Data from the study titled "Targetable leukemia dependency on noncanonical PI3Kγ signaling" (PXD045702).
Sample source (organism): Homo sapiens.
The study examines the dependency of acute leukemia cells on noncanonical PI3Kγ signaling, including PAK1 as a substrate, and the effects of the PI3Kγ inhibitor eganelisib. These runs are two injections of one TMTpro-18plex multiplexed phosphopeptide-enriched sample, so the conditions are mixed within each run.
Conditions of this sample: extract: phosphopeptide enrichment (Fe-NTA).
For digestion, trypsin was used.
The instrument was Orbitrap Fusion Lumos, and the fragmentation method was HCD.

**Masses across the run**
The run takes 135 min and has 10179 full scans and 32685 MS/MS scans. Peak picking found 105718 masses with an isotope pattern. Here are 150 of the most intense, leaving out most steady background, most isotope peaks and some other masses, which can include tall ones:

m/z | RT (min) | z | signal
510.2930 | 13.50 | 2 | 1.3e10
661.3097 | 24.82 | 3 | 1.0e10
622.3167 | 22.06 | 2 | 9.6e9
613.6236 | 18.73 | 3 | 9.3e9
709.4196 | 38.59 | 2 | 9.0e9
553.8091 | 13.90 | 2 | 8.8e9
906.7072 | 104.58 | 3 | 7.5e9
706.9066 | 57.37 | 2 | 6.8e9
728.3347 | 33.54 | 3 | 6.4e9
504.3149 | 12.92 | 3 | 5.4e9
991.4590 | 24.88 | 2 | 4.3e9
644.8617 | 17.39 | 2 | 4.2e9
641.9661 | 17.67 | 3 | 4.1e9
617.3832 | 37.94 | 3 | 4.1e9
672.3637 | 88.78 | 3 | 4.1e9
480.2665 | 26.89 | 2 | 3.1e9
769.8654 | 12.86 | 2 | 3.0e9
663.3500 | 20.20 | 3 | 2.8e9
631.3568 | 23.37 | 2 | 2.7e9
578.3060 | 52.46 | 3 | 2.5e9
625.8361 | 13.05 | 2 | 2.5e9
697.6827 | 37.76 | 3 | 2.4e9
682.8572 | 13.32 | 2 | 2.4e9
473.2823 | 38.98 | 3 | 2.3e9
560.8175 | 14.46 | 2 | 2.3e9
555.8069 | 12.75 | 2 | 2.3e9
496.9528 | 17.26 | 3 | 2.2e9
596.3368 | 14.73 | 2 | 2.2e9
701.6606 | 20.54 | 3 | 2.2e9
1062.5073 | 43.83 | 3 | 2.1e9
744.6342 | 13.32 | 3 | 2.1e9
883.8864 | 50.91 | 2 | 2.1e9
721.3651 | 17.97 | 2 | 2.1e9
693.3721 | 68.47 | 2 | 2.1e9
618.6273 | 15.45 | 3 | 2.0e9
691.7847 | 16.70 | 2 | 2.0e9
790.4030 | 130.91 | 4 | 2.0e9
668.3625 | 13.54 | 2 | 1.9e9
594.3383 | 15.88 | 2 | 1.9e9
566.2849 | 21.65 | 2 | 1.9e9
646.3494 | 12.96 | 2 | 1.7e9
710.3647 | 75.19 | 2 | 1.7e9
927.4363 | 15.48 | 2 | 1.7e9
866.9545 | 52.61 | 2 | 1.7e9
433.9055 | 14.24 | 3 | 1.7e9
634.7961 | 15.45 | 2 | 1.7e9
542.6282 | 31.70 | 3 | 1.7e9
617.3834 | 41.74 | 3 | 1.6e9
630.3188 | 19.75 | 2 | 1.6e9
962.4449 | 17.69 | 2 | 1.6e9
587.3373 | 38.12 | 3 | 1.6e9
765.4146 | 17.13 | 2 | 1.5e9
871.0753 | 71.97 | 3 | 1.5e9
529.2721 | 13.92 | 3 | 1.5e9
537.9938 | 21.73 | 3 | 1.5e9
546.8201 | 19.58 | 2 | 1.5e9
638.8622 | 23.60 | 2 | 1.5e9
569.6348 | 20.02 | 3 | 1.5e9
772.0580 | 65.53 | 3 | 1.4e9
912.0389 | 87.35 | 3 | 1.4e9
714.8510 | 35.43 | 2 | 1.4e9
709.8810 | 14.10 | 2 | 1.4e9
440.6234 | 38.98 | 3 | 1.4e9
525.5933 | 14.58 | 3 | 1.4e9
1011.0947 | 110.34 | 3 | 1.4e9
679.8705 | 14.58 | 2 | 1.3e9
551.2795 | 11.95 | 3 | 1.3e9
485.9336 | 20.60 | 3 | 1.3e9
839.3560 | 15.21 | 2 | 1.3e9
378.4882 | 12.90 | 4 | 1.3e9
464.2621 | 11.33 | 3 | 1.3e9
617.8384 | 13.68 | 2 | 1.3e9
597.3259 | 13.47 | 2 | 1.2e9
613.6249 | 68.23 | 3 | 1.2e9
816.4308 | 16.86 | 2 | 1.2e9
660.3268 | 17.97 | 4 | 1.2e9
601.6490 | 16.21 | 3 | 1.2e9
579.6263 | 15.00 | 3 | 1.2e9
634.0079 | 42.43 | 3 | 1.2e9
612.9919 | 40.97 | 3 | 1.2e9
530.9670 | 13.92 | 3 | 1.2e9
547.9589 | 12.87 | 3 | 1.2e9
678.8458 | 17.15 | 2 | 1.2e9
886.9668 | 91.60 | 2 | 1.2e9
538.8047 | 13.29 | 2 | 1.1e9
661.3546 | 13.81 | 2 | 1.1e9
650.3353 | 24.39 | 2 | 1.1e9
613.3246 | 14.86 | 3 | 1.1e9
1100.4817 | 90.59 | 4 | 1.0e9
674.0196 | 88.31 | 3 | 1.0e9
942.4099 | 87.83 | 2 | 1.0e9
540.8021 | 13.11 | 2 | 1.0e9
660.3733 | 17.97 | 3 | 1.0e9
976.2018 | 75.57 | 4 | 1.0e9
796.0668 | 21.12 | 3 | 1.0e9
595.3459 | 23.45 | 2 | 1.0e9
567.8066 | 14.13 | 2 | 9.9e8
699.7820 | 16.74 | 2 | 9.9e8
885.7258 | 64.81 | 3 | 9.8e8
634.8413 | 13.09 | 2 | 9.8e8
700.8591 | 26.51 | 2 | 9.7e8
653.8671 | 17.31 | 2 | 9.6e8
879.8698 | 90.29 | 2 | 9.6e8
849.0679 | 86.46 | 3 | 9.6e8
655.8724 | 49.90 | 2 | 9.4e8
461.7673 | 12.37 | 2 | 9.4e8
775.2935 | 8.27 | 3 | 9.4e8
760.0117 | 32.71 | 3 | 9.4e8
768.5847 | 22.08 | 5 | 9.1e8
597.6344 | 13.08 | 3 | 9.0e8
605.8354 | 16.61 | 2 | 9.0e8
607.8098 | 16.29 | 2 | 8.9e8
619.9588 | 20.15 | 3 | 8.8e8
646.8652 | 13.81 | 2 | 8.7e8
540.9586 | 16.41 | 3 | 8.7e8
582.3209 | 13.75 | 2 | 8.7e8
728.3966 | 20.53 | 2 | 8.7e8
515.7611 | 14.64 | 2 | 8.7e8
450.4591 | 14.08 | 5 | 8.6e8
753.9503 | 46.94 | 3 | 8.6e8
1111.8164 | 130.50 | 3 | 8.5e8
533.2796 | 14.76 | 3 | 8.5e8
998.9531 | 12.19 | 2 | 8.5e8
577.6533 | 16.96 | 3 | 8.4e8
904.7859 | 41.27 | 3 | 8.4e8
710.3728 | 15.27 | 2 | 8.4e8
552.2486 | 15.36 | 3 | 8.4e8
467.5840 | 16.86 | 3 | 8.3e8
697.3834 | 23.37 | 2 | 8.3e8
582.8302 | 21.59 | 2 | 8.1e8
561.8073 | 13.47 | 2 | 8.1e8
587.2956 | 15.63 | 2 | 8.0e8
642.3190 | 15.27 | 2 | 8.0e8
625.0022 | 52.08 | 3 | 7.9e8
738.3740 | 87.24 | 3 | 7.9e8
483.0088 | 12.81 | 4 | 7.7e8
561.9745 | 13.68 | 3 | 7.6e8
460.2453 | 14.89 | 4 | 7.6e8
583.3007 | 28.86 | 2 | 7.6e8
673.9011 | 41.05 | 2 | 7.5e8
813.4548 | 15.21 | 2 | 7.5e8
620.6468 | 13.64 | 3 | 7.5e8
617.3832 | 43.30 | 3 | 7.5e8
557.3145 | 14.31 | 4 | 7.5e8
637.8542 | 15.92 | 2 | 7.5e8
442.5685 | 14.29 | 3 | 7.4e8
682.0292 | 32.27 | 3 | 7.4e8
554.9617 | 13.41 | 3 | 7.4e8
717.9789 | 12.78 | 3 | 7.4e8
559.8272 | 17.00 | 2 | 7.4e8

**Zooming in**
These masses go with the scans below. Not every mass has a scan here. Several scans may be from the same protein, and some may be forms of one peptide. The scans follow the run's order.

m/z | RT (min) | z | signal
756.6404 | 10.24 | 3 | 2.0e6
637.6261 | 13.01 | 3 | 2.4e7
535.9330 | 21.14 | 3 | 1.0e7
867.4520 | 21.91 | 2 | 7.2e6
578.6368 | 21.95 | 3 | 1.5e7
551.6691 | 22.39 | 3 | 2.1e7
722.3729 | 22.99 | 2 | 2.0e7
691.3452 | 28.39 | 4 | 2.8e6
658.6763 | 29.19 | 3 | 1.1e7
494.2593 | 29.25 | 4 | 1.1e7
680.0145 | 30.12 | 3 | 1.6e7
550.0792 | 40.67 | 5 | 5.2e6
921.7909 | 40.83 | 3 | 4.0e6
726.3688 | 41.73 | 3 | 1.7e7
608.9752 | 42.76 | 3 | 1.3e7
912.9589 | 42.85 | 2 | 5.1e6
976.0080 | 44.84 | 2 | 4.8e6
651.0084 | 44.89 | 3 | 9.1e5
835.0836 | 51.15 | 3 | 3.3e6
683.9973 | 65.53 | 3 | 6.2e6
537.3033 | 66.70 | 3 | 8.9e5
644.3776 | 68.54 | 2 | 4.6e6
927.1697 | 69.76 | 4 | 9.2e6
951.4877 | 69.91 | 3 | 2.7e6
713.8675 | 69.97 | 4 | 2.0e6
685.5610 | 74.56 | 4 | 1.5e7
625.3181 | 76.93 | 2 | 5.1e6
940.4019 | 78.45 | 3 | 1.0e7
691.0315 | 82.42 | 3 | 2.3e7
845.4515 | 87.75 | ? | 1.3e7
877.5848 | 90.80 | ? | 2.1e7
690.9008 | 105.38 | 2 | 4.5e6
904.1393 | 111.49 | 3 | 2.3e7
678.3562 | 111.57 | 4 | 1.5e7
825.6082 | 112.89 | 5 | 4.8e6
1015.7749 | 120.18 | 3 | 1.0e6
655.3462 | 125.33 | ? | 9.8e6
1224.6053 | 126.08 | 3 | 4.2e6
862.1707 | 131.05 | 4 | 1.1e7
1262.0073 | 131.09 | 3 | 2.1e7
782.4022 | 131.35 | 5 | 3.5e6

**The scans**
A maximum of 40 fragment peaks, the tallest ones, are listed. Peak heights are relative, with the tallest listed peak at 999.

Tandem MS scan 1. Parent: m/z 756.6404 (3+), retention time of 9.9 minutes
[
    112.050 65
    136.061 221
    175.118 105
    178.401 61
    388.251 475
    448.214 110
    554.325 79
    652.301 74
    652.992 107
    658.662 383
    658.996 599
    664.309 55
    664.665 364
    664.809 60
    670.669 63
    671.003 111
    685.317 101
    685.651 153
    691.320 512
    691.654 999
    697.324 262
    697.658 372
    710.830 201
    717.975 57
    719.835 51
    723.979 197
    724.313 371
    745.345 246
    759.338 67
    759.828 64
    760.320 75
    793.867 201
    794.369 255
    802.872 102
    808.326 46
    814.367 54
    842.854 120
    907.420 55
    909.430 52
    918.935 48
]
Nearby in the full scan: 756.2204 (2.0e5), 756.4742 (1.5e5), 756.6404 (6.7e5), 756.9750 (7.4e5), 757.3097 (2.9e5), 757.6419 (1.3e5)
Potential peptides:
- [TMTpro]-T[Phospho]PS[Phospho]PESHRS[Phospho]PAEGSER (80%)
- [TMTpro]-T[Phospho]PS[Phospho]PES[Phospho]HRSPAEGSER (5%)
From: Microtubule-associated protein 1S (MAP1S, Q66K74)
Explained peaks, taking the likeliest candidate:
prec-H3PO4+++ M+1 724.313
y7 745.345
y13-H3PO4++ 710.830
prec-H3PO4+++ 723.979
y15-H3PO4++ 842.854
y4 448.214
y1 175.118
b3-H3PO4 652.301
y13++ 759.828
y8-H3PO4 814.367

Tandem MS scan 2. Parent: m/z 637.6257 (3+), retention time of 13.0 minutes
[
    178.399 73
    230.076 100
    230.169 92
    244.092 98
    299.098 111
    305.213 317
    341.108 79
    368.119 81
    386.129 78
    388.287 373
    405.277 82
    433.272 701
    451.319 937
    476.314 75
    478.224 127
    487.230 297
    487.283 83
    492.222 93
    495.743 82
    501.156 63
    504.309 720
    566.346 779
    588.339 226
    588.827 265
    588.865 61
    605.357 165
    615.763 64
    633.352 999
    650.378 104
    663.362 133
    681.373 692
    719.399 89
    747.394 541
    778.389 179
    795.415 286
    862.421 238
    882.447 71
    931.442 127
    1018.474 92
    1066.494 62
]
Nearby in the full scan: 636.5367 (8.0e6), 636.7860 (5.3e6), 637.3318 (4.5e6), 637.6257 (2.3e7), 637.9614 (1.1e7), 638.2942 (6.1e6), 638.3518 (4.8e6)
Potential peptides:
- [TMTpro]-QAENDS[Phospho]SNDDK[TMTpro] (95%)
- [TMTpro]-QAENDSS[Phospho]NDDK[TMTpro] (5%)
From: Serrate RNA effector molecule homolog (SRRT, Q9BXP5)
Explained peaks, taking the likeliest candidate:
b3 633.352
y1 451.319
y2 566.346
b2 504.309
b1 433.272
y3 681.373
b4 747.394
intact tag 305.213
y4 795.415
b5 862.421
y4-NH3 778.389
a3 605.357
y3-H2O 663.362
b6-H3PO4 931.442
int. ND 230.076
int. EN 244.092
b7-H3PO4 1018.474
a4 719.399
b2-NH3 487.283
a1 405.277
a2 476.314
y5 882.447
y7-H3PO4 1066.494

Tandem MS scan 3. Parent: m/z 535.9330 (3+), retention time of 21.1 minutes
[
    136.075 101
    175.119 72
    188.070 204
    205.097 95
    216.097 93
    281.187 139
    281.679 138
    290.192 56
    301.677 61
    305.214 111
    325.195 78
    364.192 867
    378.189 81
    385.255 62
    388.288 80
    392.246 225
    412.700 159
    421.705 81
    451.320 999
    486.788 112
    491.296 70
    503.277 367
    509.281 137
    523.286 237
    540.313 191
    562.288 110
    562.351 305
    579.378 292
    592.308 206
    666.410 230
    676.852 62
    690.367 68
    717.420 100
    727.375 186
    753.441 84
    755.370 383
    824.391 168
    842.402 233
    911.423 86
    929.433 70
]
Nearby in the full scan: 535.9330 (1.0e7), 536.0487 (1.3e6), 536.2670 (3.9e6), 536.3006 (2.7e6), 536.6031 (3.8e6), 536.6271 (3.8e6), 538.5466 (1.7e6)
Potential peptides:
- [TMTpro]-SMS[Phospho]YSSQK[TMTpro] (99%)
From: Palmitoyltransferase ZDHHC5 (ZDHHC5, Q9C0B5)
Explained peaks:
y1 451.320
b4-H3PO4 755.370
prec-H3PO4+++ 503.277
y2-NH3 562.351
y2 579.378
b2 523.286
b5-H3PO4 842.402
y3 666.410
b1 392.246
b3-H3PO4 592.308
y2-NH3++ 281.679
intact tag 305.214
imm Y 136.075
int. SQ 216.097
y4 753.441
y3-NH3++ 325.195
b6-H3PO4 929.433
y2++ 290.192

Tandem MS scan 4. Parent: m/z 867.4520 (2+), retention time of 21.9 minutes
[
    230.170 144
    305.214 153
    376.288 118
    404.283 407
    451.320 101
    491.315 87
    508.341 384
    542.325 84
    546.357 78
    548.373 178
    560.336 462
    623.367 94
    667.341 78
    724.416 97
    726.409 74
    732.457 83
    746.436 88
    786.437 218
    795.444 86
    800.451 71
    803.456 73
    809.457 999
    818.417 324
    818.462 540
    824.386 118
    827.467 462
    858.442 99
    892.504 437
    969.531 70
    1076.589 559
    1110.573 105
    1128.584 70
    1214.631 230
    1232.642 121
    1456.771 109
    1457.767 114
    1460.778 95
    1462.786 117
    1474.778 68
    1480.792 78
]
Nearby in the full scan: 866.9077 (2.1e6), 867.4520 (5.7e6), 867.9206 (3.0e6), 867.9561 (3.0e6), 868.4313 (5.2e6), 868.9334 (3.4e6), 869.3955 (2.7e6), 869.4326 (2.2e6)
Potential peptides:
- [TMTpro]-VSS[Phospho]PSPATDGK[TMTpro] (99%)
From: PHD finger protein 20-like protein 1 (PHF20L1, A8MW92)
Explained peaks:
y8 1076.589
prec-H3PO4++ 818.462
b3-H3PO4 560.336
y6 892.504
b1 404.283
y2 508.341
intact tag 305.214
y10-H3PO4 1232.642
a1 376.288
b5-H2O 824.386
y1 451.320
prec-H2O++ 858.442
y4 724.416
y3 623.367
b2 491.315
b9-H3PO4 1128.584

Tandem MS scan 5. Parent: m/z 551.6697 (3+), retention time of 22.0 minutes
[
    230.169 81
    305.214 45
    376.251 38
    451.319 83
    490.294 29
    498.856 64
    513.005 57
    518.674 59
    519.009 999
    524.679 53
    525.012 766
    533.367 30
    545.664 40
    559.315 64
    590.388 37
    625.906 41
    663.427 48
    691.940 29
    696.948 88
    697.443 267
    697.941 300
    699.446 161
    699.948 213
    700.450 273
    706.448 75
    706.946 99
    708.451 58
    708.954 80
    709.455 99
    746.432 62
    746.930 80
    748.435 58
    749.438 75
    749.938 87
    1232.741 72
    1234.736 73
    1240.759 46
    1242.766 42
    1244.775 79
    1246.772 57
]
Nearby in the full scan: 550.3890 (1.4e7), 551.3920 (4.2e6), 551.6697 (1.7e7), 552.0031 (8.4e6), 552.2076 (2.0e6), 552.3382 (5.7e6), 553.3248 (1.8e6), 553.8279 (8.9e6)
Potential peptides:
- [TMTpro]-AGGS[Phospho]LK[TMTpro]K[TMTpro] (98%)
From: Transmembrane protein 176B (TMEM176B, Q3YBM2)
Explained peaks:
prec-H3PO4+++ 519.009
y1 451.319
b4-H3PO4 559.315
y3++ 498.856
intact tag 305.214
prec-H2O+++ 545.664
b1 376.251
y6-H3PO4++ 590.388
y4-H3PO4++ 533.367
b3 490.294

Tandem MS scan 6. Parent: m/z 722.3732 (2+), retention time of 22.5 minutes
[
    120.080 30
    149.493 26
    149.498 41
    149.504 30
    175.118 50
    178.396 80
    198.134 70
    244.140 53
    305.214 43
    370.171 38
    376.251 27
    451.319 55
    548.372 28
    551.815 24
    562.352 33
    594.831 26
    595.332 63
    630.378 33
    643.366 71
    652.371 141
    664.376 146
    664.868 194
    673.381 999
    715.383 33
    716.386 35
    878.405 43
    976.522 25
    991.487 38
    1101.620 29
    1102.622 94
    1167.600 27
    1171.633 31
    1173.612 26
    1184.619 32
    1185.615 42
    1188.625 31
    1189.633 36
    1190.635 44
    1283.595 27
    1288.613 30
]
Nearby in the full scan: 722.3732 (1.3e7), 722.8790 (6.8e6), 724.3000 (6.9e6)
Potential peptides: unassigned

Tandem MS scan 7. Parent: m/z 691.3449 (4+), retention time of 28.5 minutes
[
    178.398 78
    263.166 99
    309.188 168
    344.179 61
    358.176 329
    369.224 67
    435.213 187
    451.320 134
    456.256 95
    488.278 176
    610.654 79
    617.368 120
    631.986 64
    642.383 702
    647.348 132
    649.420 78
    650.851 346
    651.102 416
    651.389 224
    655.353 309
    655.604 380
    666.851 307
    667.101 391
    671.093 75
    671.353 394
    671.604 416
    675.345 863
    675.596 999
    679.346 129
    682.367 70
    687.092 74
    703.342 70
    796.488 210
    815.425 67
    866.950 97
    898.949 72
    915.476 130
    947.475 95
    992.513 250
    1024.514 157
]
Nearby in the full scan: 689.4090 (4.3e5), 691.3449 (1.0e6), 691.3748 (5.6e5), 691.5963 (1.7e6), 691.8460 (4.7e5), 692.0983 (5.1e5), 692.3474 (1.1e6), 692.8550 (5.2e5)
Potential peptides:
- [TMTpro]-SRS[Phospho]PGPPQVDGTPTM[Oxidation]SLERPPR (80%)
- [TMTpro]-S[Phospho]RSPGPPQVDGTPTM[Oxidation]SLERPPR (10%)
From: Phosphoinositide 3-kinase adapter protein 1 (PIK3AP1, Q6ZUJ8)
Explained peaks, taking the likeliest candidate:
prec-CH4SO++++ M+1 675.596
prec-CH4SO++++ 675.345
prec-H3PO4++++ M+1 667.101
b3++ 358.176
prec-H3PO4++++ 666.851
y19-CH4SO++ 992.513
b5++ 435.213
b3-H3PO4++ 309.188
y19++ 1024.514
y12-CH4SO++ 647.348
y17-CH4SO++ 915.476
y12++ 679.346
b3-H3PO4 617.368
y4++ 263.166
y16-CH4SO++ 866.950
y17++ 947.475
prec-NH3++++ 687.092
y16++ 898.949
b10++ 703.342
y3 369.224
y17+++ 631.986

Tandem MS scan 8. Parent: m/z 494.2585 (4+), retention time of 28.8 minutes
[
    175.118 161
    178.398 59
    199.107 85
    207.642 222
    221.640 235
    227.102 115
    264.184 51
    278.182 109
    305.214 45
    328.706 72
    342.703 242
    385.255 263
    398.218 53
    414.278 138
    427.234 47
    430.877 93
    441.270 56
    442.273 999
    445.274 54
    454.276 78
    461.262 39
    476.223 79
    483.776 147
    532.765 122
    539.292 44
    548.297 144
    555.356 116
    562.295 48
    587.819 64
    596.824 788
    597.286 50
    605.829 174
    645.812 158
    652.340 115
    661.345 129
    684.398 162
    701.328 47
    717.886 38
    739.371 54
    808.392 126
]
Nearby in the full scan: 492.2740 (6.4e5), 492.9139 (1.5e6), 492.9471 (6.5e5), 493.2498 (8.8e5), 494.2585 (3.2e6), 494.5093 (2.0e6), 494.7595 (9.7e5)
Potential peptides:
- [TMTpro]-HIEPELAGRDS[Phospho]PIR (99%)
From: Vacuolar fusion protein CCZ1 homolog (CCZ1, P86791)
Explained peaks:
b1 442.273
y11-H3PO4++ 596.824
y3 385.255
b3++ 342.703
b1++ 221.640
b3 684.398
y1 175.118
y11++ 645.812
y9-H3PO4++ 483.776
y10-H3PO4++ 548.297
a1 414.278
y12-H3PO4++ 661.345
y9++ 532.765
b2 555.356
int. EP 227.102
b2++ 278.182
y11+++ 430.877
int. EP-CO 199.107
y8++ 476.223
y4-H3PO4 454.276
y10++ 597.286
y12-H2O++ 701.328
y8-H3PO4++ 427.234
intact tag 305.214
y13-H3PO4++ 717.886

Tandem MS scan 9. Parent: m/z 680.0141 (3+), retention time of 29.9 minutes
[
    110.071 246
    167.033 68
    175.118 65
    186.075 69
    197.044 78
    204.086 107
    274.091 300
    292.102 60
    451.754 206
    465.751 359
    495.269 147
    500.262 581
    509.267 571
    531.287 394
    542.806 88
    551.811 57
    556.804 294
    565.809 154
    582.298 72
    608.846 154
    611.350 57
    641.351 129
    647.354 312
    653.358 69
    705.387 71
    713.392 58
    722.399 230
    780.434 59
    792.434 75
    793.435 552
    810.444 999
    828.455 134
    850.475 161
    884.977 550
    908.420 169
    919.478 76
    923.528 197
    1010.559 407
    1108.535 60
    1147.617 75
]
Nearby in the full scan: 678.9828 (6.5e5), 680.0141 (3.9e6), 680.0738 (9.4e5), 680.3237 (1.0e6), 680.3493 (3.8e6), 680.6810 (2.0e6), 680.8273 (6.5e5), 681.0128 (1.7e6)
Potential peptides:
- [TMTpro]-TTSQAHSLPLS[Phospho]PASTR (99%)
From: Nuclear factor NF-kappa-B p105 subunit (NFKB1, P19838)
Explained peaks:
y8-H3PO4 810.444
b7-H2O++ 500.262
b7++ 509.267
b5 793.435
y10-H3PO4 1010.559
y5 531.287
b6++ 465.751
prec-H3PO4+++ 647.354
b8-H2O++ 556.804
imm H 110.071
b4 722.399
y9-H3PO4 923.528
y8 908.420
b8++ 565.809
y11-H3PO4 1147.617
y1 175.118
y10 1108.535
y7-H3PO4 713.392

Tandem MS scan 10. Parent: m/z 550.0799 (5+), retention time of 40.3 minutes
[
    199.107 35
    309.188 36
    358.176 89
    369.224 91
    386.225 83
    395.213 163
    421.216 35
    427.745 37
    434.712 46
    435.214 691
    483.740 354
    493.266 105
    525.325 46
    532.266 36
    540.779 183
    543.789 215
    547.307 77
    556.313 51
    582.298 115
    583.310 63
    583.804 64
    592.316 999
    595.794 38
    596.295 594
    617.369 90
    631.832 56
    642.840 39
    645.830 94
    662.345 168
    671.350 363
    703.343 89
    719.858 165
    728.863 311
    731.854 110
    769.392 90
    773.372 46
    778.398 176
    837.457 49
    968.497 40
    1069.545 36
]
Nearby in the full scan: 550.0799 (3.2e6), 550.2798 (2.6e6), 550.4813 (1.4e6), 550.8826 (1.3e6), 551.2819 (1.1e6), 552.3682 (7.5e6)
Potential peptides:
- [TMTpro]-SRS[Phospho]PGPPQVDGTPTMSLERPPR (80%)
- [TMTpro]-S[Phospho]RSPGPPQVDGTPTMSLERPPR (15%)
From: Phosphoinositide 3-kinase adapter protein 1 (PIK3AP1, Q6ZUJ8)
Explained peaks, taking the likeliest candidate:
y10++ 592.316
b5++ 435.214
b8++ 596.295
y12++ 671.350
b6++ 483.740
y13++ 728.863
y9++ 543.789
y14++ 778.398
y12-H2O++ 662.345
y13-H2O++ 719.858
y10+++ 395.213
b11++ 731.854
y8++ 493.266
b9++ 645.830
y3 369.224
y14-H2O++ 769.392
b3-H3PO4 617.369
b3++ 358.176
b10++ 703.343
b5-H3PO4++ 386.225
b8-H3PO4++ 547.307
y10-NH3++ 583.804
y10-H2O++ 583.310
y7-NH3 837.457
y4 525.325
b12-H2O++ 773.372
y8-NH3 968.497
y11++ 642.840
y7++ 427.745
b3-H3PO4++ 309.188
b7++ 532.266
y9-NH3 1069.545
int. TP 199.107

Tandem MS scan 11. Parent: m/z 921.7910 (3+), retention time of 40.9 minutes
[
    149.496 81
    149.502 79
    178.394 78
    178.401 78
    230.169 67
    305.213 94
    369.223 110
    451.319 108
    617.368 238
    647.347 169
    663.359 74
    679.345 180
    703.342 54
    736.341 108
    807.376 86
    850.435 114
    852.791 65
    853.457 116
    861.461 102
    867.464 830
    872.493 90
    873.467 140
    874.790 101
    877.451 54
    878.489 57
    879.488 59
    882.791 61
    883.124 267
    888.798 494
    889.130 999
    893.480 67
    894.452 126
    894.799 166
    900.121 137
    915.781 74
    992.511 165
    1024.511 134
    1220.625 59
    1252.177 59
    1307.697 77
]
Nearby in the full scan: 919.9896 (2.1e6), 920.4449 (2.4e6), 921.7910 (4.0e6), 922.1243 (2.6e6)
Potential peptides:
- [TMTpro]-SRS[Phospho]PGPPQVDGTPTM[Oxidation]SLERPPR as its M+1 isotope (50%)
- [TMTpro]-S[Phospho]RSPGPPQVDGTPTM[Oxidation]SLERPPR as its M+1 isotope (5%)
From: Phosphoinositide 3-kinase adapter protein 1 (PIK3AP1, Q6ZUJ8), if the peptide is right
Explained peaks, taking the likeliest candidate:
prec-H3PO4+++ M+1 889.130
prec-H3PO4+++ 888.798
b3-H3PO4 617.368
y12++ 679.345
y12-CH4SO++ 647.347
y19-CH4SO++ 992.511
prec-CH4SO+++ 900.121
y19++ 1024.511
y3 369.223
intact tag 305.213
b10-H3PO4 1307.697
prec-NH3+++ 915.781
b10++ 703.342

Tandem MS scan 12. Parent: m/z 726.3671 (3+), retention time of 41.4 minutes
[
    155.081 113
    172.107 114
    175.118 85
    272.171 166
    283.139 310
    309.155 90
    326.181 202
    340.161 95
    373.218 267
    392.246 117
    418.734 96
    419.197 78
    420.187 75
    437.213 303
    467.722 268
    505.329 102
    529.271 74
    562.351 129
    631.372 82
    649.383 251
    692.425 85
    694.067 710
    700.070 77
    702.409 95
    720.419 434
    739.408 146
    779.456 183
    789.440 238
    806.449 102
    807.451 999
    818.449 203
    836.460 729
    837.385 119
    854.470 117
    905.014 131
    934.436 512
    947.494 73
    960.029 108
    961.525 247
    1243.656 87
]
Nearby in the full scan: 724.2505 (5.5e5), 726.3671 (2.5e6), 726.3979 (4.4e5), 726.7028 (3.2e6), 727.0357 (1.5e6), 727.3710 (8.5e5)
Potential peptides:
- [TMTpro]-SLGSASPGPGQPPLSS[Phospho]PTR (80%)
- [TMTpro]-SLGSASPGPGQPPLS[Phospho]SPTR (20%)
From: Palmitoyltransferase ZDHHC5 (ZDHHC5, Q9C0B5)
Explained peaks, taking the likeliest candidate:
b6 807.451
y8-H3PO4 836.460
y8 934.436
b5 720.419
int. PGQ 283.139
int. PGPGQ 437.213
y8++ 467.722
y3 373.218
b4 649.383
b8 961.525
b6-H2O 789.440
a6 779.456
y7-H3PO4 739.408
b3 562.351
y7 837.385
b1 392.246
int. PG 155.081
b2 505.329
y8-H3PO4++ 418.734
int. GPGQ 340.161
b5-H2O 702.409
int. PGPG 309.155
b11 1243.656
y1 175.118
a5 692.425
b4-H2O 631.372
y7++ 419.197
y5-H3PO4 529.271

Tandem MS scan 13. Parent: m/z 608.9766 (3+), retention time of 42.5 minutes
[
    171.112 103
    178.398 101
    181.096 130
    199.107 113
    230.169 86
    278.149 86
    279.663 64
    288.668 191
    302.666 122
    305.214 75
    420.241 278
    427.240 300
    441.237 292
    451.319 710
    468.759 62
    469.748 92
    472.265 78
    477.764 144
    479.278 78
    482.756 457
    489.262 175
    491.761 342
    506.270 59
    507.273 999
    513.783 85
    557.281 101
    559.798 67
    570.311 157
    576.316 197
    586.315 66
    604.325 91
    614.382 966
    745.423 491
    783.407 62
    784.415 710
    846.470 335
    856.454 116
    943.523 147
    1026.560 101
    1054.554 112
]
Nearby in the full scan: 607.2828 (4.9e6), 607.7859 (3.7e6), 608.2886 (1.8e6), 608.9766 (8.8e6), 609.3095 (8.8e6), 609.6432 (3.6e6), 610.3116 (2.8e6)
Potential peptides:
- [TMTpro]-DSPPT[Phospho]PTMYK[TMTpro] (99%)
From: Palmitoyltransferase ZDHHC5 (ZDHHC5, Q9C0B5)
Explained peaks:
b2 507.273
y2 614.382
y1 451.319
b5-H3PO4 784.415
y3 745.423
y4 846.470
b1 420.241
prec-H3PO4+++ 576.316
b2-H2O 489.262
y5 943.523
int. PT-H2O 181.096
int. PT 199.107
int. PT-CO 171.112
y6-H3PO4 1026.560
b3 604.325
y6-H3PO4++ 513.783
a2 479.278
y5++ 472.265
intact tag 305.214
b3-H2O 586.315

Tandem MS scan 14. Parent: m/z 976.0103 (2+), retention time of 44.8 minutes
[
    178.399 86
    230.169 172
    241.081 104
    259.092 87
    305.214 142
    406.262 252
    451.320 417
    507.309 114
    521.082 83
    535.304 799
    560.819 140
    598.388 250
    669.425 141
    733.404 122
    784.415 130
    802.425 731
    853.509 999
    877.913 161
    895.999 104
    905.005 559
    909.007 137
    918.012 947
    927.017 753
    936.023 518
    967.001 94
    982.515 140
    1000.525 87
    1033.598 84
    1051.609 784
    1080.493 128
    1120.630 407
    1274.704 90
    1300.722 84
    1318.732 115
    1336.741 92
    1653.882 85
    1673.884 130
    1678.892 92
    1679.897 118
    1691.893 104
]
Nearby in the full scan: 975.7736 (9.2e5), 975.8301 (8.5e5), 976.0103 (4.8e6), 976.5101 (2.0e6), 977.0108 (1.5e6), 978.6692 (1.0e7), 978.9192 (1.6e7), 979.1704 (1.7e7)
Potential peptides:
- [TMTpro]-TEPTS[Phospho]PTPSAFK[TMTpro] (99%)
From: Proline and serine-rich protein 1 (PROSER1, Q86XN7)
Explained peaks:
y5 853.509
b2 535.304
y7 1051.609
prec-H3PO4++ 927.017
b5-H3PO4 802.425
y1 451.320
y8-H3PO4 1120.630
b1 406.262
y2 598.388
intact tag 305.214
y3 669.425
y8-H3PO4++ 560.819
b7-H2O 1080.493
b4 733.404
y10-H3PO4 1318.732
a2 507.309
prec-H2O++ 967.001
b7-H3PO4 1000.525
y7-H2O 1033.598

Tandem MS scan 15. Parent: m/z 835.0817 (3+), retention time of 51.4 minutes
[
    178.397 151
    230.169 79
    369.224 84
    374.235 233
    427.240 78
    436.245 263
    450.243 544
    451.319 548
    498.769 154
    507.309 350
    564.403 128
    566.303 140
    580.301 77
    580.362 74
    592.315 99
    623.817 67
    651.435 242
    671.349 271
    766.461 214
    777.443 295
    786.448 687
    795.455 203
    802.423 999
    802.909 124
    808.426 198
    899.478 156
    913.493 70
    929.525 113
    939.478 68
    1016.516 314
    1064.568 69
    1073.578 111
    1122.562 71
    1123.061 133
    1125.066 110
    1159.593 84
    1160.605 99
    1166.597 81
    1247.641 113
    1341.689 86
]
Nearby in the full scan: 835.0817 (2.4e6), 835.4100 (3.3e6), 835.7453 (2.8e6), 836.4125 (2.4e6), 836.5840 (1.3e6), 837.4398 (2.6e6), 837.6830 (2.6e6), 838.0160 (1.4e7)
Potential peptides:
- [TMTpro]-S[Phospho]PGPPQVDGTPTMSLERPPR (90%)
From: Phosphoinositide 3-kinase adapter protein 1 (PIK3AP1, Q6ZUJ8)
Explained peaks:
prec-H3PO4+++ 802.423
y19++ 1016.516
y12++ 671.349
y10++ 592.315
y12 1341.689
y3 369.224
y10-NH3 1166.597
b8-H3PO4 1064.568
y17++ 939.478

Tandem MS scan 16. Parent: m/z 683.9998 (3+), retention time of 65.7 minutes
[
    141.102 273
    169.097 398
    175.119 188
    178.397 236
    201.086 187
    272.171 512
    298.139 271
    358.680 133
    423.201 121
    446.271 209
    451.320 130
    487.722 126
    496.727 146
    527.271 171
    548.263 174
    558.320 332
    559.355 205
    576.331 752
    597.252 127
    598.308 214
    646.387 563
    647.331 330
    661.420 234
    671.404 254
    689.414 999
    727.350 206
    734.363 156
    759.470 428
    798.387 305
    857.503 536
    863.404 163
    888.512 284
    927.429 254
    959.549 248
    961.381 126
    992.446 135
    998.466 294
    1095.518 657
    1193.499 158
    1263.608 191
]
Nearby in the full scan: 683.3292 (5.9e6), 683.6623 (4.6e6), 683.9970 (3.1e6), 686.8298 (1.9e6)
Potential peptides:
- [TMTpro]-PSSIPAPAEAEAWS[Phospho]PR (90%)
From: Interleukin-1 receptor-associated kinase 1 (IRAK1, P51617)
Explained peaks:
b4 689.414
b3 576.331
y10-H3PO4 1095.518
b6 857.503
y2 272.171
int. PA 169.097
b3-H2O 558.320
y7-H3PO4 798.387
y9-H3PO4 998.466
int. PA-CO 141.102
int. PAE 298.139
y8-H3PO4 927.429
b4-H2O 671.404
a4 661.420
y5-H3PO4 598.308
y6-H3PO4 727.350
y12-H3PO4 1263.608
y1 175.119
int. AE 201.086
y10-H3PO4++ 548.263
y4-H3PO4 527.271
y10 1193.499
y10++ 597.252

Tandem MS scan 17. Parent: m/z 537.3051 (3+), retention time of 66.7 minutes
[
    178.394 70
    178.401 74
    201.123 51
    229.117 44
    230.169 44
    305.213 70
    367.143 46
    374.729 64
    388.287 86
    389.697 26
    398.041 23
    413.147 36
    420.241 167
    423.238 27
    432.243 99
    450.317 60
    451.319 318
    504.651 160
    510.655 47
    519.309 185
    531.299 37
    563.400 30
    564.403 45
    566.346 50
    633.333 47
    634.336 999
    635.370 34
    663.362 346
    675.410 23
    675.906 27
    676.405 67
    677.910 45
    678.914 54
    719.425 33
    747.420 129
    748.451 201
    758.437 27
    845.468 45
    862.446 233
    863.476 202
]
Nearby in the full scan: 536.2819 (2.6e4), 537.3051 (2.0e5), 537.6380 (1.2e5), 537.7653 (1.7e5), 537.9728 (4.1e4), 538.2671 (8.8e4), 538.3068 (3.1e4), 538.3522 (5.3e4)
Potential peptides:
- [TMTpro]-DVDLDLS[Dehydrated]DK[TMTpro] (90%)
From: Centrosomal P4.1-associated protein (CPAP, Q9HC77)
Explained peaks:
b3 634.336
y1 451.319
b5 862.446
y5 863.476
y4 748.451
b2 519.309
b1 420.241
b4 747.420
y5++ 432.243
intact tag 305.213
y4++ 374.729
int. DL-CO 201.123
y2 566.346
y5-H2O 845.468
int. DL 229.117
prec-H2O+++ 531.299
y3 635.370
a4 719.425
y5-H2O++ 423.238

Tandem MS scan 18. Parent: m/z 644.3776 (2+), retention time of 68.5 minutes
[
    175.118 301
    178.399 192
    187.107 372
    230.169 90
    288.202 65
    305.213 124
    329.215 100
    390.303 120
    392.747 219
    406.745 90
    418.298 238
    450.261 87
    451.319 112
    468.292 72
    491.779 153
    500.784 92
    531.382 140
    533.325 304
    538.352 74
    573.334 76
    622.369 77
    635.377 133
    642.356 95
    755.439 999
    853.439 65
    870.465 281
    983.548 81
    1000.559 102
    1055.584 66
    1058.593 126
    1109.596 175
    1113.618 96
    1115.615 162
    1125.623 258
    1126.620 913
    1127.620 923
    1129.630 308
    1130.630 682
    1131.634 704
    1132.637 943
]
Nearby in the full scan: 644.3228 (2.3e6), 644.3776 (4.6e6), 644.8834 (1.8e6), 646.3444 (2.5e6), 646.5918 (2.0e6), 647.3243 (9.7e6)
Potential peptides: none found

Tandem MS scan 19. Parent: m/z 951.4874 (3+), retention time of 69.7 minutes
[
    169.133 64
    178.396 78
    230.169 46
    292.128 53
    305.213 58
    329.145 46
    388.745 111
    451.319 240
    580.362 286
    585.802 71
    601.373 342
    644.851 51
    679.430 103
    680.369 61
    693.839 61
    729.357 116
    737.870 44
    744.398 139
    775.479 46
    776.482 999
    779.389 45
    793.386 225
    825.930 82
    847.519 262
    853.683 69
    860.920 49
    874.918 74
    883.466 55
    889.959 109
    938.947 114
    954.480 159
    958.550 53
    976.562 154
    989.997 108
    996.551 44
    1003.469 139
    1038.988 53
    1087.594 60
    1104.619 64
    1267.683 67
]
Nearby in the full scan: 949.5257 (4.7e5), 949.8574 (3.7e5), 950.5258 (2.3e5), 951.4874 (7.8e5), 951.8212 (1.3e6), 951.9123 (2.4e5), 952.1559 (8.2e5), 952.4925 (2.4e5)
Potential peptides:
- [TMTpro]-RAS[Phospho]PNLFSEAQYQEAPVEK[TMTpro] (95%)
- [TMTpro]-RASPNLFS[Phospho]EAQYQEAPVEK[TMTpro] (5%)
From: Centrosomal P4.1-associated protein (CPAP, Q9HC77)
Explained peaks, taking the likeliest candidate:
y4 776.482
b3-H3PO4 601.373
y2 580.362
y5 847.519
y1 451.319
b11++ 793.386
b14-H3PO4++ 954.480
y6 976.562
b11-H3PO4++ 744.398
b14++ 1003.469
b10++ 729.357
b13++ 938.947
y4++ 388.745
b13-H3PO4++ 889.959
b15-H3PO4++ 989.997
y3 679.430
b12-H3PO4++ 825.930
b12++ 874.918
b7++ 585.802
y8 1267.683
y7 1104.619
b10-H3PO4++ 680.369
b9++ 693.839
y7-NH3 1087.594
intact tag 305.213
b15++ 1038.988
int. QY 292.128
y6-H2O 958.550
b9-H3PO4++ 644.851
int. EAQ 329.145

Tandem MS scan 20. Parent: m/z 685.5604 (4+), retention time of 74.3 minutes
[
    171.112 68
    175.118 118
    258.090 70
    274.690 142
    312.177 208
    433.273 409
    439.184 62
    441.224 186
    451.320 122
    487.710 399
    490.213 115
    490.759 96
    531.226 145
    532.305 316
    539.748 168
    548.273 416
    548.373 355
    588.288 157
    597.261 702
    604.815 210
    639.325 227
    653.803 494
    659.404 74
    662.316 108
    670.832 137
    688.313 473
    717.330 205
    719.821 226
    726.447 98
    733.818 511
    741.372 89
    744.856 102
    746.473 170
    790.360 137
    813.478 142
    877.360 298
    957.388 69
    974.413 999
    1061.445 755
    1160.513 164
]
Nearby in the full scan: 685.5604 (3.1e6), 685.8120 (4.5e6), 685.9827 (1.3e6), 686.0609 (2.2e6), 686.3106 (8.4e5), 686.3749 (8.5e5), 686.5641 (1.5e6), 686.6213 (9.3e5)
Potential peptides:
- [TMTpro]-SAS[Phospho]PHDVDLC[Carbamidomethyl]LVSPC[Carbamidomethyl]EFEHR (60%)
- [TMTpro]-S[Phospho]ASPHDVDLC[Carbamidomethyl]LVSPC[Carbamidomethyl]EFEHR (35%)
From: Microtubule-associated protein 1S (MAP1S, Q66K74)
Explained peaks, taking the likeliest candidate:
y7 974.413
y8 1061.445
b8++ 597.261
b10++ 733.818
b9++ 653.803
b8-H3PO4++ 548.273
y7++ 487.710
b3-H3PO4 532.305
y6 877.360
b9-H3PO4++ 604.815
y2 312.177
y5 717.330
y3 441.224
b7++ 539.748
y9 1160.513
y4 588.288
y8++ 531.226
b11++ 790.360
y1 175.118
b6++ 490.213
b7-H3PO4++ 490.759
b11-H3PO4++ 741.372
int. PC[Carbamidomethyl] 258.090
y7-NH3 957.388
y6++ 439.184

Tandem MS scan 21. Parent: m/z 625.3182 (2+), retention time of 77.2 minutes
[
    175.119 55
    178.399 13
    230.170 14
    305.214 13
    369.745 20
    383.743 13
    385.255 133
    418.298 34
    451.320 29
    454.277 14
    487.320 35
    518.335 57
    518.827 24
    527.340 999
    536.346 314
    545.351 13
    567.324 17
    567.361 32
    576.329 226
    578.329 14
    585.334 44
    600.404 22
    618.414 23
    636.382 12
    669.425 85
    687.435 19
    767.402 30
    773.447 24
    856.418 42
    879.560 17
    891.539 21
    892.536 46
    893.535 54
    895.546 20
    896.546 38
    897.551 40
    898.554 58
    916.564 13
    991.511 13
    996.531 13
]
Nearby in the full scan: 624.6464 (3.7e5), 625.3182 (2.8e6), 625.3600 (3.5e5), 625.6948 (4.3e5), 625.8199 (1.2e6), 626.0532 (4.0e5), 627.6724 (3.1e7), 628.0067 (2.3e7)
Potential peptides:
- [TMTpro]-LS[Phospho]LS[Phospho]PLR (99%)
From: Microtubule-associated protein 1S (MAP1S, Q66K74)
Explained peaks:
prec-H3PO4++ 576.329
y3 385.255
y1 175.119
b2-H3PO4 487.320
b1 418.298
y5-H3PO4 567.361
b4-H3PO4 767.402
b3-H3PO4 600.404
y4-H3PO4 454.277
intact tag 305.214

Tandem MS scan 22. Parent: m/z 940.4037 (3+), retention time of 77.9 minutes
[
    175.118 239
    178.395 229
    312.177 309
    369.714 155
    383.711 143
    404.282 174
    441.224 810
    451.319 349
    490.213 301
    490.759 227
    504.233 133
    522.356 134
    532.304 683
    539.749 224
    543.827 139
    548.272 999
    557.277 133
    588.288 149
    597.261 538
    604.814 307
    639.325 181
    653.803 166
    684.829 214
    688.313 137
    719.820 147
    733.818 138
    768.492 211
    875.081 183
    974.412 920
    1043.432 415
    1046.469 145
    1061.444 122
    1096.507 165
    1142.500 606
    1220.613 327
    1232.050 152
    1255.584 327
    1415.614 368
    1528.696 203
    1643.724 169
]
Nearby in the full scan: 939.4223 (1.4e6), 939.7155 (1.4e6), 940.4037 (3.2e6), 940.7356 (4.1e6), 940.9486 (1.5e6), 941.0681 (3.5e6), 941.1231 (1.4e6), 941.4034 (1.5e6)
Potential peptides:
- [TMTpro]-SAS[Phospho]PHDVDLC[Carbamidomethyl]LVS[Phospho]PC[Carbamidomethyl]EFEHR (55%)
- [TMTpro]-S[Phospho]ASPHDVDLC[Carbamidomethyl]LVS[Phospho]PC[Carbamidomethyl]EFEHR (40%)
From: Microtubule-associated protein 1S (MAP1S, Q66K74)
Explained peaks, taking the likeliest candidate:
b8-H3PO4++ 548.272
y7 974.412
y3 441.224
b3-H3PO4 532.304
y9-H3PO4 1142.500
b8++ 597.261
y8-H3PO4 1043.432
y11-H3PO4 1415.614
y10-H3PO4 1255.584
y2 312.177
b9-H3PO4++ 604.814
b6++ 490.213
y1 175.118
b7-H3PO4++ 490.759
b7++ 539.749
b10-H3PO4++ 684.829
y12-H3PO4 1528.696
y13-H3PO4 1643.724
b9++ 653.803
y4 588.288
y17-H3PO4++ 1046.469
b5-H3PO4++ 383.711
b10++ 733.818

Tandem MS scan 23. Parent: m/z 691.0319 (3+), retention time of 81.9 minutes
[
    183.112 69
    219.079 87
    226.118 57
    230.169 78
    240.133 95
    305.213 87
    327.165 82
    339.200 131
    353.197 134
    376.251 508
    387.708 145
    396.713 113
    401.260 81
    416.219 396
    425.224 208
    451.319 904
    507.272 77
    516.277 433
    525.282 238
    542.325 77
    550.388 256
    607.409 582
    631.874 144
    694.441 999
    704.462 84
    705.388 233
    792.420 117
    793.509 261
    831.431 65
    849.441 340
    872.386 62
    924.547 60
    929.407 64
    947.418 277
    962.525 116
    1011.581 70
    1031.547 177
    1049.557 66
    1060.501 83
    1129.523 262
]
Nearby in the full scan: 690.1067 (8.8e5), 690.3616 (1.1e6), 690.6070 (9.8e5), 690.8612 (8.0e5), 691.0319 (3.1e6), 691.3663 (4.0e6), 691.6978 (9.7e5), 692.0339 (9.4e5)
Potential peptides:
- [TMTpro]-APS[Phospho]YSGLSMVSGVK[TMTpro] (99%)
From: Spastin (SPAST, Q9UBP0)
Explained peaks:
y4 694.441
y1 451.319
y3 607.409
b1 376.251
b6-H3PO4 849.441
b6 947.418
b8-H2O 1129.523
y5 793.509
y2 550.388
b4-H3PO4 705.388
b5-H3PO4 792.420
b7-H3PO4 962.525
intact tag 305.213
int. SM 219.079
b7 1060.501
b3-H3PO4 542.325
y7 1011.581
b8-H3PO4 1049.557
b6-H2O 929.407
b5-H2O 872.386
y6 924.547

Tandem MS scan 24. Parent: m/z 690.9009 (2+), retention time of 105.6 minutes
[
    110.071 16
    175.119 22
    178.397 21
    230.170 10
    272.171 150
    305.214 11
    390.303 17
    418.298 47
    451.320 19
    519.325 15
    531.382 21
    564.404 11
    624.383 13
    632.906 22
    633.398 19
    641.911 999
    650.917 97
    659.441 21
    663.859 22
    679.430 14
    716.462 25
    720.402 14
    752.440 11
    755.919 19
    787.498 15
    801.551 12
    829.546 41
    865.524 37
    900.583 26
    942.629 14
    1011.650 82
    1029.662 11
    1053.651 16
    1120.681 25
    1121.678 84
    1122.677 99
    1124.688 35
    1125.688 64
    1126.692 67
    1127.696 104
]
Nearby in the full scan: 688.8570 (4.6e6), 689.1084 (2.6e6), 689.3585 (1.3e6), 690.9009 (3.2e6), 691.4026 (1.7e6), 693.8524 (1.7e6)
Potential peptides:
- [TMTpro]-ILQGLLS[Phospho]PR (99%)
From: Isoform 4 of Serine/threonine-protein kinase SIK3 (SIK3, Q9Y2K2-8) (or a close relative)
Explained peaks:
prec-H3PO4++ 641.911
y2 272.171
b7-H3PO4 1011.650
b1 418.298
b5 829.546
y8-H3PO4 865.524
b4 716.462
y1 175.119
b3 659.441
b2 531.382
a1 390.303
b6 942.629
y6-H3PO4 624.383
a5 801.551
y7-H3PO4 752.440
intact tag 305.214

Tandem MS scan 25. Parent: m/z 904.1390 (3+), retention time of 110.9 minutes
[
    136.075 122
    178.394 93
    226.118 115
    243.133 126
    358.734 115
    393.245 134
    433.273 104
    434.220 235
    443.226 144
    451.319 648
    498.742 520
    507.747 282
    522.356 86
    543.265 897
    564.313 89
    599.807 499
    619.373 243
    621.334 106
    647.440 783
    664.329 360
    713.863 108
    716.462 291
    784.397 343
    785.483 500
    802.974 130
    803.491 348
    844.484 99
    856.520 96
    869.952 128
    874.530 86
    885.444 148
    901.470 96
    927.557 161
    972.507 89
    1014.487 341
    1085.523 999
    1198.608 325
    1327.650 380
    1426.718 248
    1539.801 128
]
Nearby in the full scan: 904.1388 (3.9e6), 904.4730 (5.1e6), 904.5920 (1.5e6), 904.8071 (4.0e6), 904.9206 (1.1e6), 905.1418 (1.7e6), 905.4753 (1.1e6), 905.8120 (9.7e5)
Potential peptides:
- [TMTpro]-QMGYTEAIEVIQAASS[Phospho]PVK[TMTpro] (99%)
From: Nuclear factor NF-kappa-B p105 subunit (NFKB1, P19838)
Explained peaks:
b7 1085.523
y3 647.440
y1 451.319
b9 1327.650
y5-H3PO4 803.491
b4 784.397
b6 1014.487
b8 1198.608
y4-H3PO4 716.462
b10 1426.718
b5 885.444
b11 1539.801
int. IE 243.133
imm Y 136.075
y4-H3PO4++ 358.734
b3 621.334
b1 433.273
y5 901.470
y6 972.507
b2 564.313
y6-H3PO4 874.530

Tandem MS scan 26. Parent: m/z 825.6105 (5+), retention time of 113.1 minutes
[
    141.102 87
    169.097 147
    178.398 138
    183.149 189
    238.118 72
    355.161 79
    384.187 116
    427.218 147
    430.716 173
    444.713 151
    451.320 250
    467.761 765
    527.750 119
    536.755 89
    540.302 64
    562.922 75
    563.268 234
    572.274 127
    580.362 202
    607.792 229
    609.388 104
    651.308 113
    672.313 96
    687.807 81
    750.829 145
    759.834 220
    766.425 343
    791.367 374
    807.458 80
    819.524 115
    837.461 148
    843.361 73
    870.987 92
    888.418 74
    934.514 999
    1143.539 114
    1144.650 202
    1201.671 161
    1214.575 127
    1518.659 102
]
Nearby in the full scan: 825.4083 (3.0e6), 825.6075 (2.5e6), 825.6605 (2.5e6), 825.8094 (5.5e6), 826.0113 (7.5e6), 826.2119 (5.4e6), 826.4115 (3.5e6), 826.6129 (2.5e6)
Potential peptides:
- [TMTpro]-C[Carbamidomethyl]GEAS[Phospho]PPSAAC[Carbamidomethyl]GSPASQLVATPSLELGPIPAGEEK[TMTpro] (90%)
From: Microtubule-associated protein 1S (MAP1S, Q66K74)
Explained peaks:
y6 934.514
y6++ 467.761
b5-H3PO4 791.367
y4 766.425
y1 451.320
y2 580.362
y8 1144.650
y9 1201.671
y5 837.461
int. PA 169.097
int. PSLE 427.218
b10-H3PO4 1214.575
int. PASQ 384.187
b9-H3PO4 1143.539
b3 651.308
b13-H3PO4 1518.659
y14++ 870.987
int. PA-CO 141.102
int. PAGE 355.161
b6-H3PO4 888.418
int. PSLEL 540.302

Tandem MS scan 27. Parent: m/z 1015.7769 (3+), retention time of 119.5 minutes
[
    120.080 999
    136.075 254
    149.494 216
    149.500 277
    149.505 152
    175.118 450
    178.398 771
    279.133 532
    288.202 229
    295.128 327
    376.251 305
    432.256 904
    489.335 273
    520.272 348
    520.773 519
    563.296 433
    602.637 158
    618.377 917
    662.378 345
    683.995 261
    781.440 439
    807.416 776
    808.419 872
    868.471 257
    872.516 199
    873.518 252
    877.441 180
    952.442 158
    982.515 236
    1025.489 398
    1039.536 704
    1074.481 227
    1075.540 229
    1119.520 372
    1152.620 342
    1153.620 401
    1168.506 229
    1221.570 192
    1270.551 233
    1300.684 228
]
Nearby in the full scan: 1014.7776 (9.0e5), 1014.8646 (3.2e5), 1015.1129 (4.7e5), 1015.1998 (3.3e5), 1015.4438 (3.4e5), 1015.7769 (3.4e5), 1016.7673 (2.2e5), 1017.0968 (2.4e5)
Potential peptides: unknown

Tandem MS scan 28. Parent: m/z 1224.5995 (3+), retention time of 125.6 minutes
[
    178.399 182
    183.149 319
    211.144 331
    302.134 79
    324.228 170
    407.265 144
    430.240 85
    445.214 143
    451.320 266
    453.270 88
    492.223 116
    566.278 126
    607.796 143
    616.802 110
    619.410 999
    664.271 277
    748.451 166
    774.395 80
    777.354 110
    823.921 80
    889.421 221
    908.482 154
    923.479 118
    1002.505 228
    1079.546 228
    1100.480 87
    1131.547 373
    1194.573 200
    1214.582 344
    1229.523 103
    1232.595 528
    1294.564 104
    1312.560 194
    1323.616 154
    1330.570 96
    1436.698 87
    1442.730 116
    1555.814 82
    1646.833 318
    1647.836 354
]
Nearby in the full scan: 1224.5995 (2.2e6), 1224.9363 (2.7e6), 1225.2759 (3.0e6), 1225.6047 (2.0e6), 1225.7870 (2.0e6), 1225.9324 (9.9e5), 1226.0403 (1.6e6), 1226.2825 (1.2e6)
Potential peptides:
- [Acetyl]-S[Phospho]DK[TMTpro]DDIETPLLTEAAPILEDGNC[Carbamidomethyl]EPAK[TMTpro] (99%)
From: Protein FAM114A2 (FAM114A2, Q9NRY5)
Explained peaks:
y3 619.410
b8-H3PO4 1232.595
b7-H3PO4 1131.547
y12 M+1 1647.836
int. PL 211.144
int. PL-CO 183.149
y12 1646.833
y1 451.320
b6-H3PO4 1002.505
y7 1079.546
b5-H3PO4 889.421
y8 1194.573
b8-H2O 1312.560
int. PLL 324.228
y4 748.451
y9 1323.616
y5 908.482
b5-H3PO4++ 445.214
b7-H3PO4++ 566.278
b10-H3PO4 1442.730
b8-H3PO4++ 616.802
b7 1229.523
b8 1330.570
int. PILE 453.270
y10 1436.698
b6 1100.480
b11-H3PO4 1555.814
b4-H3PO4 774.395
y12++ 823.921
int. TEA 302.134

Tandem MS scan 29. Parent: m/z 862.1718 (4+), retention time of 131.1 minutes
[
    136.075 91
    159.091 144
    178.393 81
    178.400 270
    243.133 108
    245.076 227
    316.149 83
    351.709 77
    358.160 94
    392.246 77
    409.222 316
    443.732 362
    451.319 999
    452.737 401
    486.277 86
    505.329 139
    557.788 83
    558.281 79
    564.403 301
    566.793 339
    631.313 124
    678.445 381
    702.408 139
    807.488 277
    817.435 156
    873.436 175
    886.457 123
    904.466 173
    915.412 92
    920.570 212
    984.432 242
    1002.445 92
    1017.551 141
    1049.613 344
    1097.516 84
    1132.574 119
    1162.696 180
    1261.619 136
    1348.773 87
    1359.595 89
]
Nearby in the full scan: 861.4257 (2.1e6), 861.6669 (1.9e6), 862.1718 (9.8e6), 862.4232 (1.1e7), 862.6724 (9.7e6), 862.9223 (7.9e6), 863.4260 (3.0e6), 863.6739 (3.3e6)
Potential peptides:
- [TMTpro]-SIS[Phospho]QDSLDELSMEDYWIELENIK[TMTpro] (99%)
From: Rho GTPase-activating protein 18 (ARHGAP18, Q8N392)
Explained peaks:
y1 451.319
y3 678.445
y6 1049.613
y2 564.403
y4 807.488
b6-H2O 984.432
int. DE 245.076
y5 920.570
y7 1162.696
b6-H3PO4 904.466
b5-H3PO4 817.435
imm W 159.091
b7-H3PO4 1017.551
b4-H3PO4 702.408
b2 505.329
b9-H3PO4 1261.619
b8-H3PO4 1132.574
int. EL 243.133
int. LDE 358.160
b5 915.412
b6 1002.445
imm Y 136.075
b9 1359.595
y8 1348.773
b7-H2O 1097.516
int. DSL 316.149
b1 392.246

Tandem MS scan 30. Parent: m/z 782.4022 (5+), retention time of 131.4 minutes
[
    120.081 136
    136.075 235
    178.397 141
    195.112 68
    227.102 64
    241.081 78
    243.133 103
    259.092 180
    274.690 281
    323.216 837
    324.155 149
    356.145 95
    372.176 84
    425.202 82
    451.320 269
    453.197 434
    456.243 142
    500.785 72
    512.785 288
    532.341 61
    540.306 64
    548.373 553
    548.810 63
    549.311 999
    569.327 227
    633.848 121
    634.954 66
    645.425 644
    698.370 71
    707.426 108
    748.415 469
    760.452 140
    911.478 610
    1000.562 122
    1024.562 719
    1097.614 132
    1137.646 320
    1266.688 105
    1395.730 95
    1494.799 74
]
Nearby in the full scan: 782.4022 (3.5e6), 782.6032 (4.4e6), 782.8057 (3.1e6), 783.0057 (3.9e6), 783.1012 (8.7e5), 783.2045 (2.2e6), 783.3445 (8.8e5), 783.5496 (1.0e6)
Potential peptides:
- [TMTpro]-NITDYLIEEVSAEEEELLGSSGGAPPEEPPK[TMTpro] (90%)
From: Serrate RNA effector molecule homolog (SRRT, Q9BXP5)
Explained peaks:
y7++ 549.311
y3++ 323.216
b6 1024.562
y3 645.425
b5 911.478
y2 548.373
b4 748.415
int. PPEE 453.197
b7 1137.646
y2++ 274.690
y1 451.320
imm Y 136.075
int. EE 259.092
int. PPE 324.155
y7 1097.614
y6 1000.562
b8 1266.688
int. IE 243.133
int. PEE 356.145
b9 1395.730
int. IEE 372.176
int. EE-H2O 241.081
b10 1494.799
y6++ 500.785
int. PP 195.112
int. PE 227.102
y7-H2O++ 540.306
b2 532.341

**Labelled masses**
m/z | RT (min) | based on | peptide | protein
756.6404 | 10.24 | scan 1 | [TMTpro]-T[Phospho]PS[Phospho]PESHRS[Phospho]PAEGSER (site uncertain) | MAP1S
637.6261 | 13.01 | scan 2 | [TMTpro]-QAENDS[Phospho]SNDDK[TMTpro] (site uncertain) | SRRT
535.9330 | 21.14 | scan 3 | [TMTpro]-SMS[Phospho]YSSQK[TMTpro] | ZDHHC5
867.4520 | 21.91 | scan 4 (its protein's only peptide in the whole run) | [TMTpro]-VSS[Phospho]PSPATDGK[TMTpro] | PHF20L1 (rests on one peptide)
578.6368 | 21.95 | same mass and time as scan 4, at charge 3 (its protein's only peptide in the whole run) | [TMTpro]-VSS[Phospho]PSPATDGK[TMTpro] | PHF20L1 (rests on one peptide)
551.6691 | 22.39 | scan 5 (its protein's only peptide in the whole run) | [TMTpro]-AGGS[Phospho]LK[TMTpro]K[TMTpro] | TMEM176B (rests on one peptide)
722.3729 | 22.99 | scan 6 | unknown | -
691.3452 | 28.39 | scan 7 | [TMTpro]-SRS[Phospho]PGPPQVDGTPTM[Oxidation]SLERPPR (site uncertain) | PIK3AP1
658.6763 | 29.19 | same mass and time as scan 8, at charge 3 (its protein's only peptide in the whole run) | [TMTpro]-HIEPELAGRDS[Phospho]PIR | CCZ1 (rests on one peptide)
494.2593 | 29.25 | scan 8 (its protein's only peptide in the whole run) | [TMTpro]-HIEPELAGRDS[Phospho]PIR | CCZ1 (rests on one peptide)
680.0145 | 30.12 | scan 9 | [TMTpro]-TTSQAHSLPLS[Phospho]PASTR | NFKB1
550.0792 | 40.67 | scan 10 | [TMTpro]-SRS[Phospho]PGPPQVDGTPTMSLERPPR (site uncertain) | PIK3AP1
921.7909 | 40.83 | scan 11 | [TMTpro]-SRS[Phospho]PGPPQVDGTPTM[Oxidation]SLERPPR as its M+1 isotope (uncertain) | PIK3AP1, if the peptide is right
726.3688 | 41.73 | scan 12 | [TMTpro]-SLGSASPGPGQPPLSS[Phospho]PTR (site uncertain) | ZDHHC5
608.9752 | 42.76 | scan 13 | [TMTpro]-DSPPT[Phospho]PTMYK[TMTpro] | ZDHHC5
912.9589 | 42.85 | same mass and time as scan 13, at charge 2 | [TMTpro]-DSPPT[Phospho]PTMYK[TMTpro] | ZDHHC5
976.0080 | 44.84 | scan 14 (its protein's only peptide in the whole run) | [TMTpro]-TEPTS[Phospho]PTPSAFK[TMTpro] | PROSER1 (rests on one peptide)
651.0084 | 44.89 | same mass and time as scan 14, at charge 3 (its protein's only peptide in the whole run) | [TMTpro]-TEPTS[Phospho]PTPSAFK[TMTpro] | PROSER1 (rests on one peptide)
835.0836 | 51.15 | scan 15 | [TMTpro]-S[Phospho]PGPPQVDGTPTMSLERPPR | PIK3AP1
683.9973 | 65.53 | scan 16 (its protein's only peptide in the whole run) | [TMTpro]-PSSIPAPAEAEAWS[Phospho]PR | IRAK1 (rests on one peptide)
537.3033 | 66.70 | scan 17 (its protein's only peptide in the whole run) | [TMTpro]-DVDLDLS[Dehydrated]DK[TMTpro] | CPAP (rests on one peptide)
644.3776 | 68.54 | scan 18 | unknown | -
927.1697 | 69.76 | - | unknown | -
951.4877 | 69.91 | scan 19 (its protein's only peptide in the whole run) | [TMTpro]-RAS[Phospho]PNLFSEAQYQEAPVEK[TMTpro] (site uncertain) | CPAP (rests on one peptide)
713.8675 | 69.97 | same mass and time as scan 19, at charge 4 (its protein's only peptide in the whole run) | [TMTpro]-RAS[Phospho]PNLFSEAQYQEAPVEK[TMTpro] (site uncertain) | CPAP (rests on one peptide)
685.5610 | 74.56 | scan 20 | [TMTpro]-SAS[Phospho]PHDVDLC[Carbamidomethyl]LVSPC[Carbamidomethyl]EFEHR (site uncertain) | MAP1S
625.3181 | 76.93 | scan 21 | [TMTpro]-LS[Phospho]LS[Phospho]PLR | MAP1S
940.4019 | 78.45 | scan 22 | [TMTpro]-SAS[Phospho]PHDVDLC[Carbamidomethyl]LVS[Phospho]PC[Carbamidomethyl]EFEHR (site uncertain) | MAP1S
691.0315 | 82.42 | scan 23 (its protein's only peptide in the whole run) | [TMTpro]-APS[Phospho]YSGLSMVSGVK[TMTpro] | SPAST (rests on one peptide)
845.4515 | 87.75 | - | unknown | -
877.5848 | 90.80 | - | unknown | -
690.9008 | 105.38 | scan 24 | [TMTpro]-ILQGLLS[Phospho]PR | SIK3 (or a close relative)
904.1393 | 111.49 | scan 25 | [TMTpro]-QMGYTEAIEVIQAASS[Phospho]PVK[TMTpro] | NFKB1
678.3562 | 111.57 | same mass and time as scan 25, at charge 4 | [TMTpro]-QMGYTEAIEVIQAASS[Phospho]PVK[TMTpro] | NFKB1
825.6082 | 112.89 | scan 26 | [TMTpro]-C[Carbamidomethyl]GEAS[Phospho]PPSAAC[Carbamidomethyl]GSPASQLVATPSLELGPIPAGEEK[TMTpro] | MAP1S
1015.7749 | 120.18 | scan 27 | unknown | -
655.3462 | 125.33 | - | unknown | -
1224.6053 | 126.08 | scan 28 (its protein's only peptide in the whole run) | [Acetyl]-S[Phospho]DK[TMTpro]DDIETPLLTEAAPILEDGNC[Carbamidomethyl]EPAK[TMTpro] | FAM114A2 (rests on one peptide)
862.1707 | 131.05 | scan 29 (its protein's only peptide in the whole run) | [TMTpro]-SIS[Phospho]QDSLDELSMEDYWIELENIK[TMTpro] | ARHGAP18 (rests on one peptide)
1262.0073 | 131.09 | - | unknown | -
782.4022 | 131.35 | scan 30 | [TMTpro]-NITDYLIEEVSAEEEELLGSSGGAPPEEPPK[TMTpro] | SRRT

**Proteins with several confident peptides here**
- Scans 1, 20, 21, 22 and 26: 4 peptides of Microtubule-associated protein 1S (MAP1S, Q66K74). These scans cover residues 588-622, 638-660 and 729-748 of its 1059 residues.
- Scans 2 and 30: 2 peptides of Serrate RNA effector molecule homolog (SRRT, Q9BXP5). These scans cover residues 314-324 and 560-590 of its 876 residues.
- Scans 3, 12 and 13: 3 peptides of Palmitoyltransferase ZDHHC5 (ZDHHC5, Q9C0B5). These scans cover residues 344-353, 634-641 and 679-697 of its 715 residues.
- Scans 7, 10 and 15: 2 peptides of Phosphoinositide 3-kinase adapter protein 1 (PIK3AP1, Q6ZUJ8). These scans cover residues 757-778 of its 805 residues. Scan 11 may belong here too.
- Scans 9 and 25: 2 peptides of Nuclear factor NF-kappa-B p105 subunit (NFKB1, P19838). These scans cover residues 878-912 of its 968 residues.
- Scans 17 and 19: 2 peptides of Centrosomal P4.1-associated protein (CPAP, Q9HC77). These scans cover residues 258-276 and 753-761 of its 1338 residues.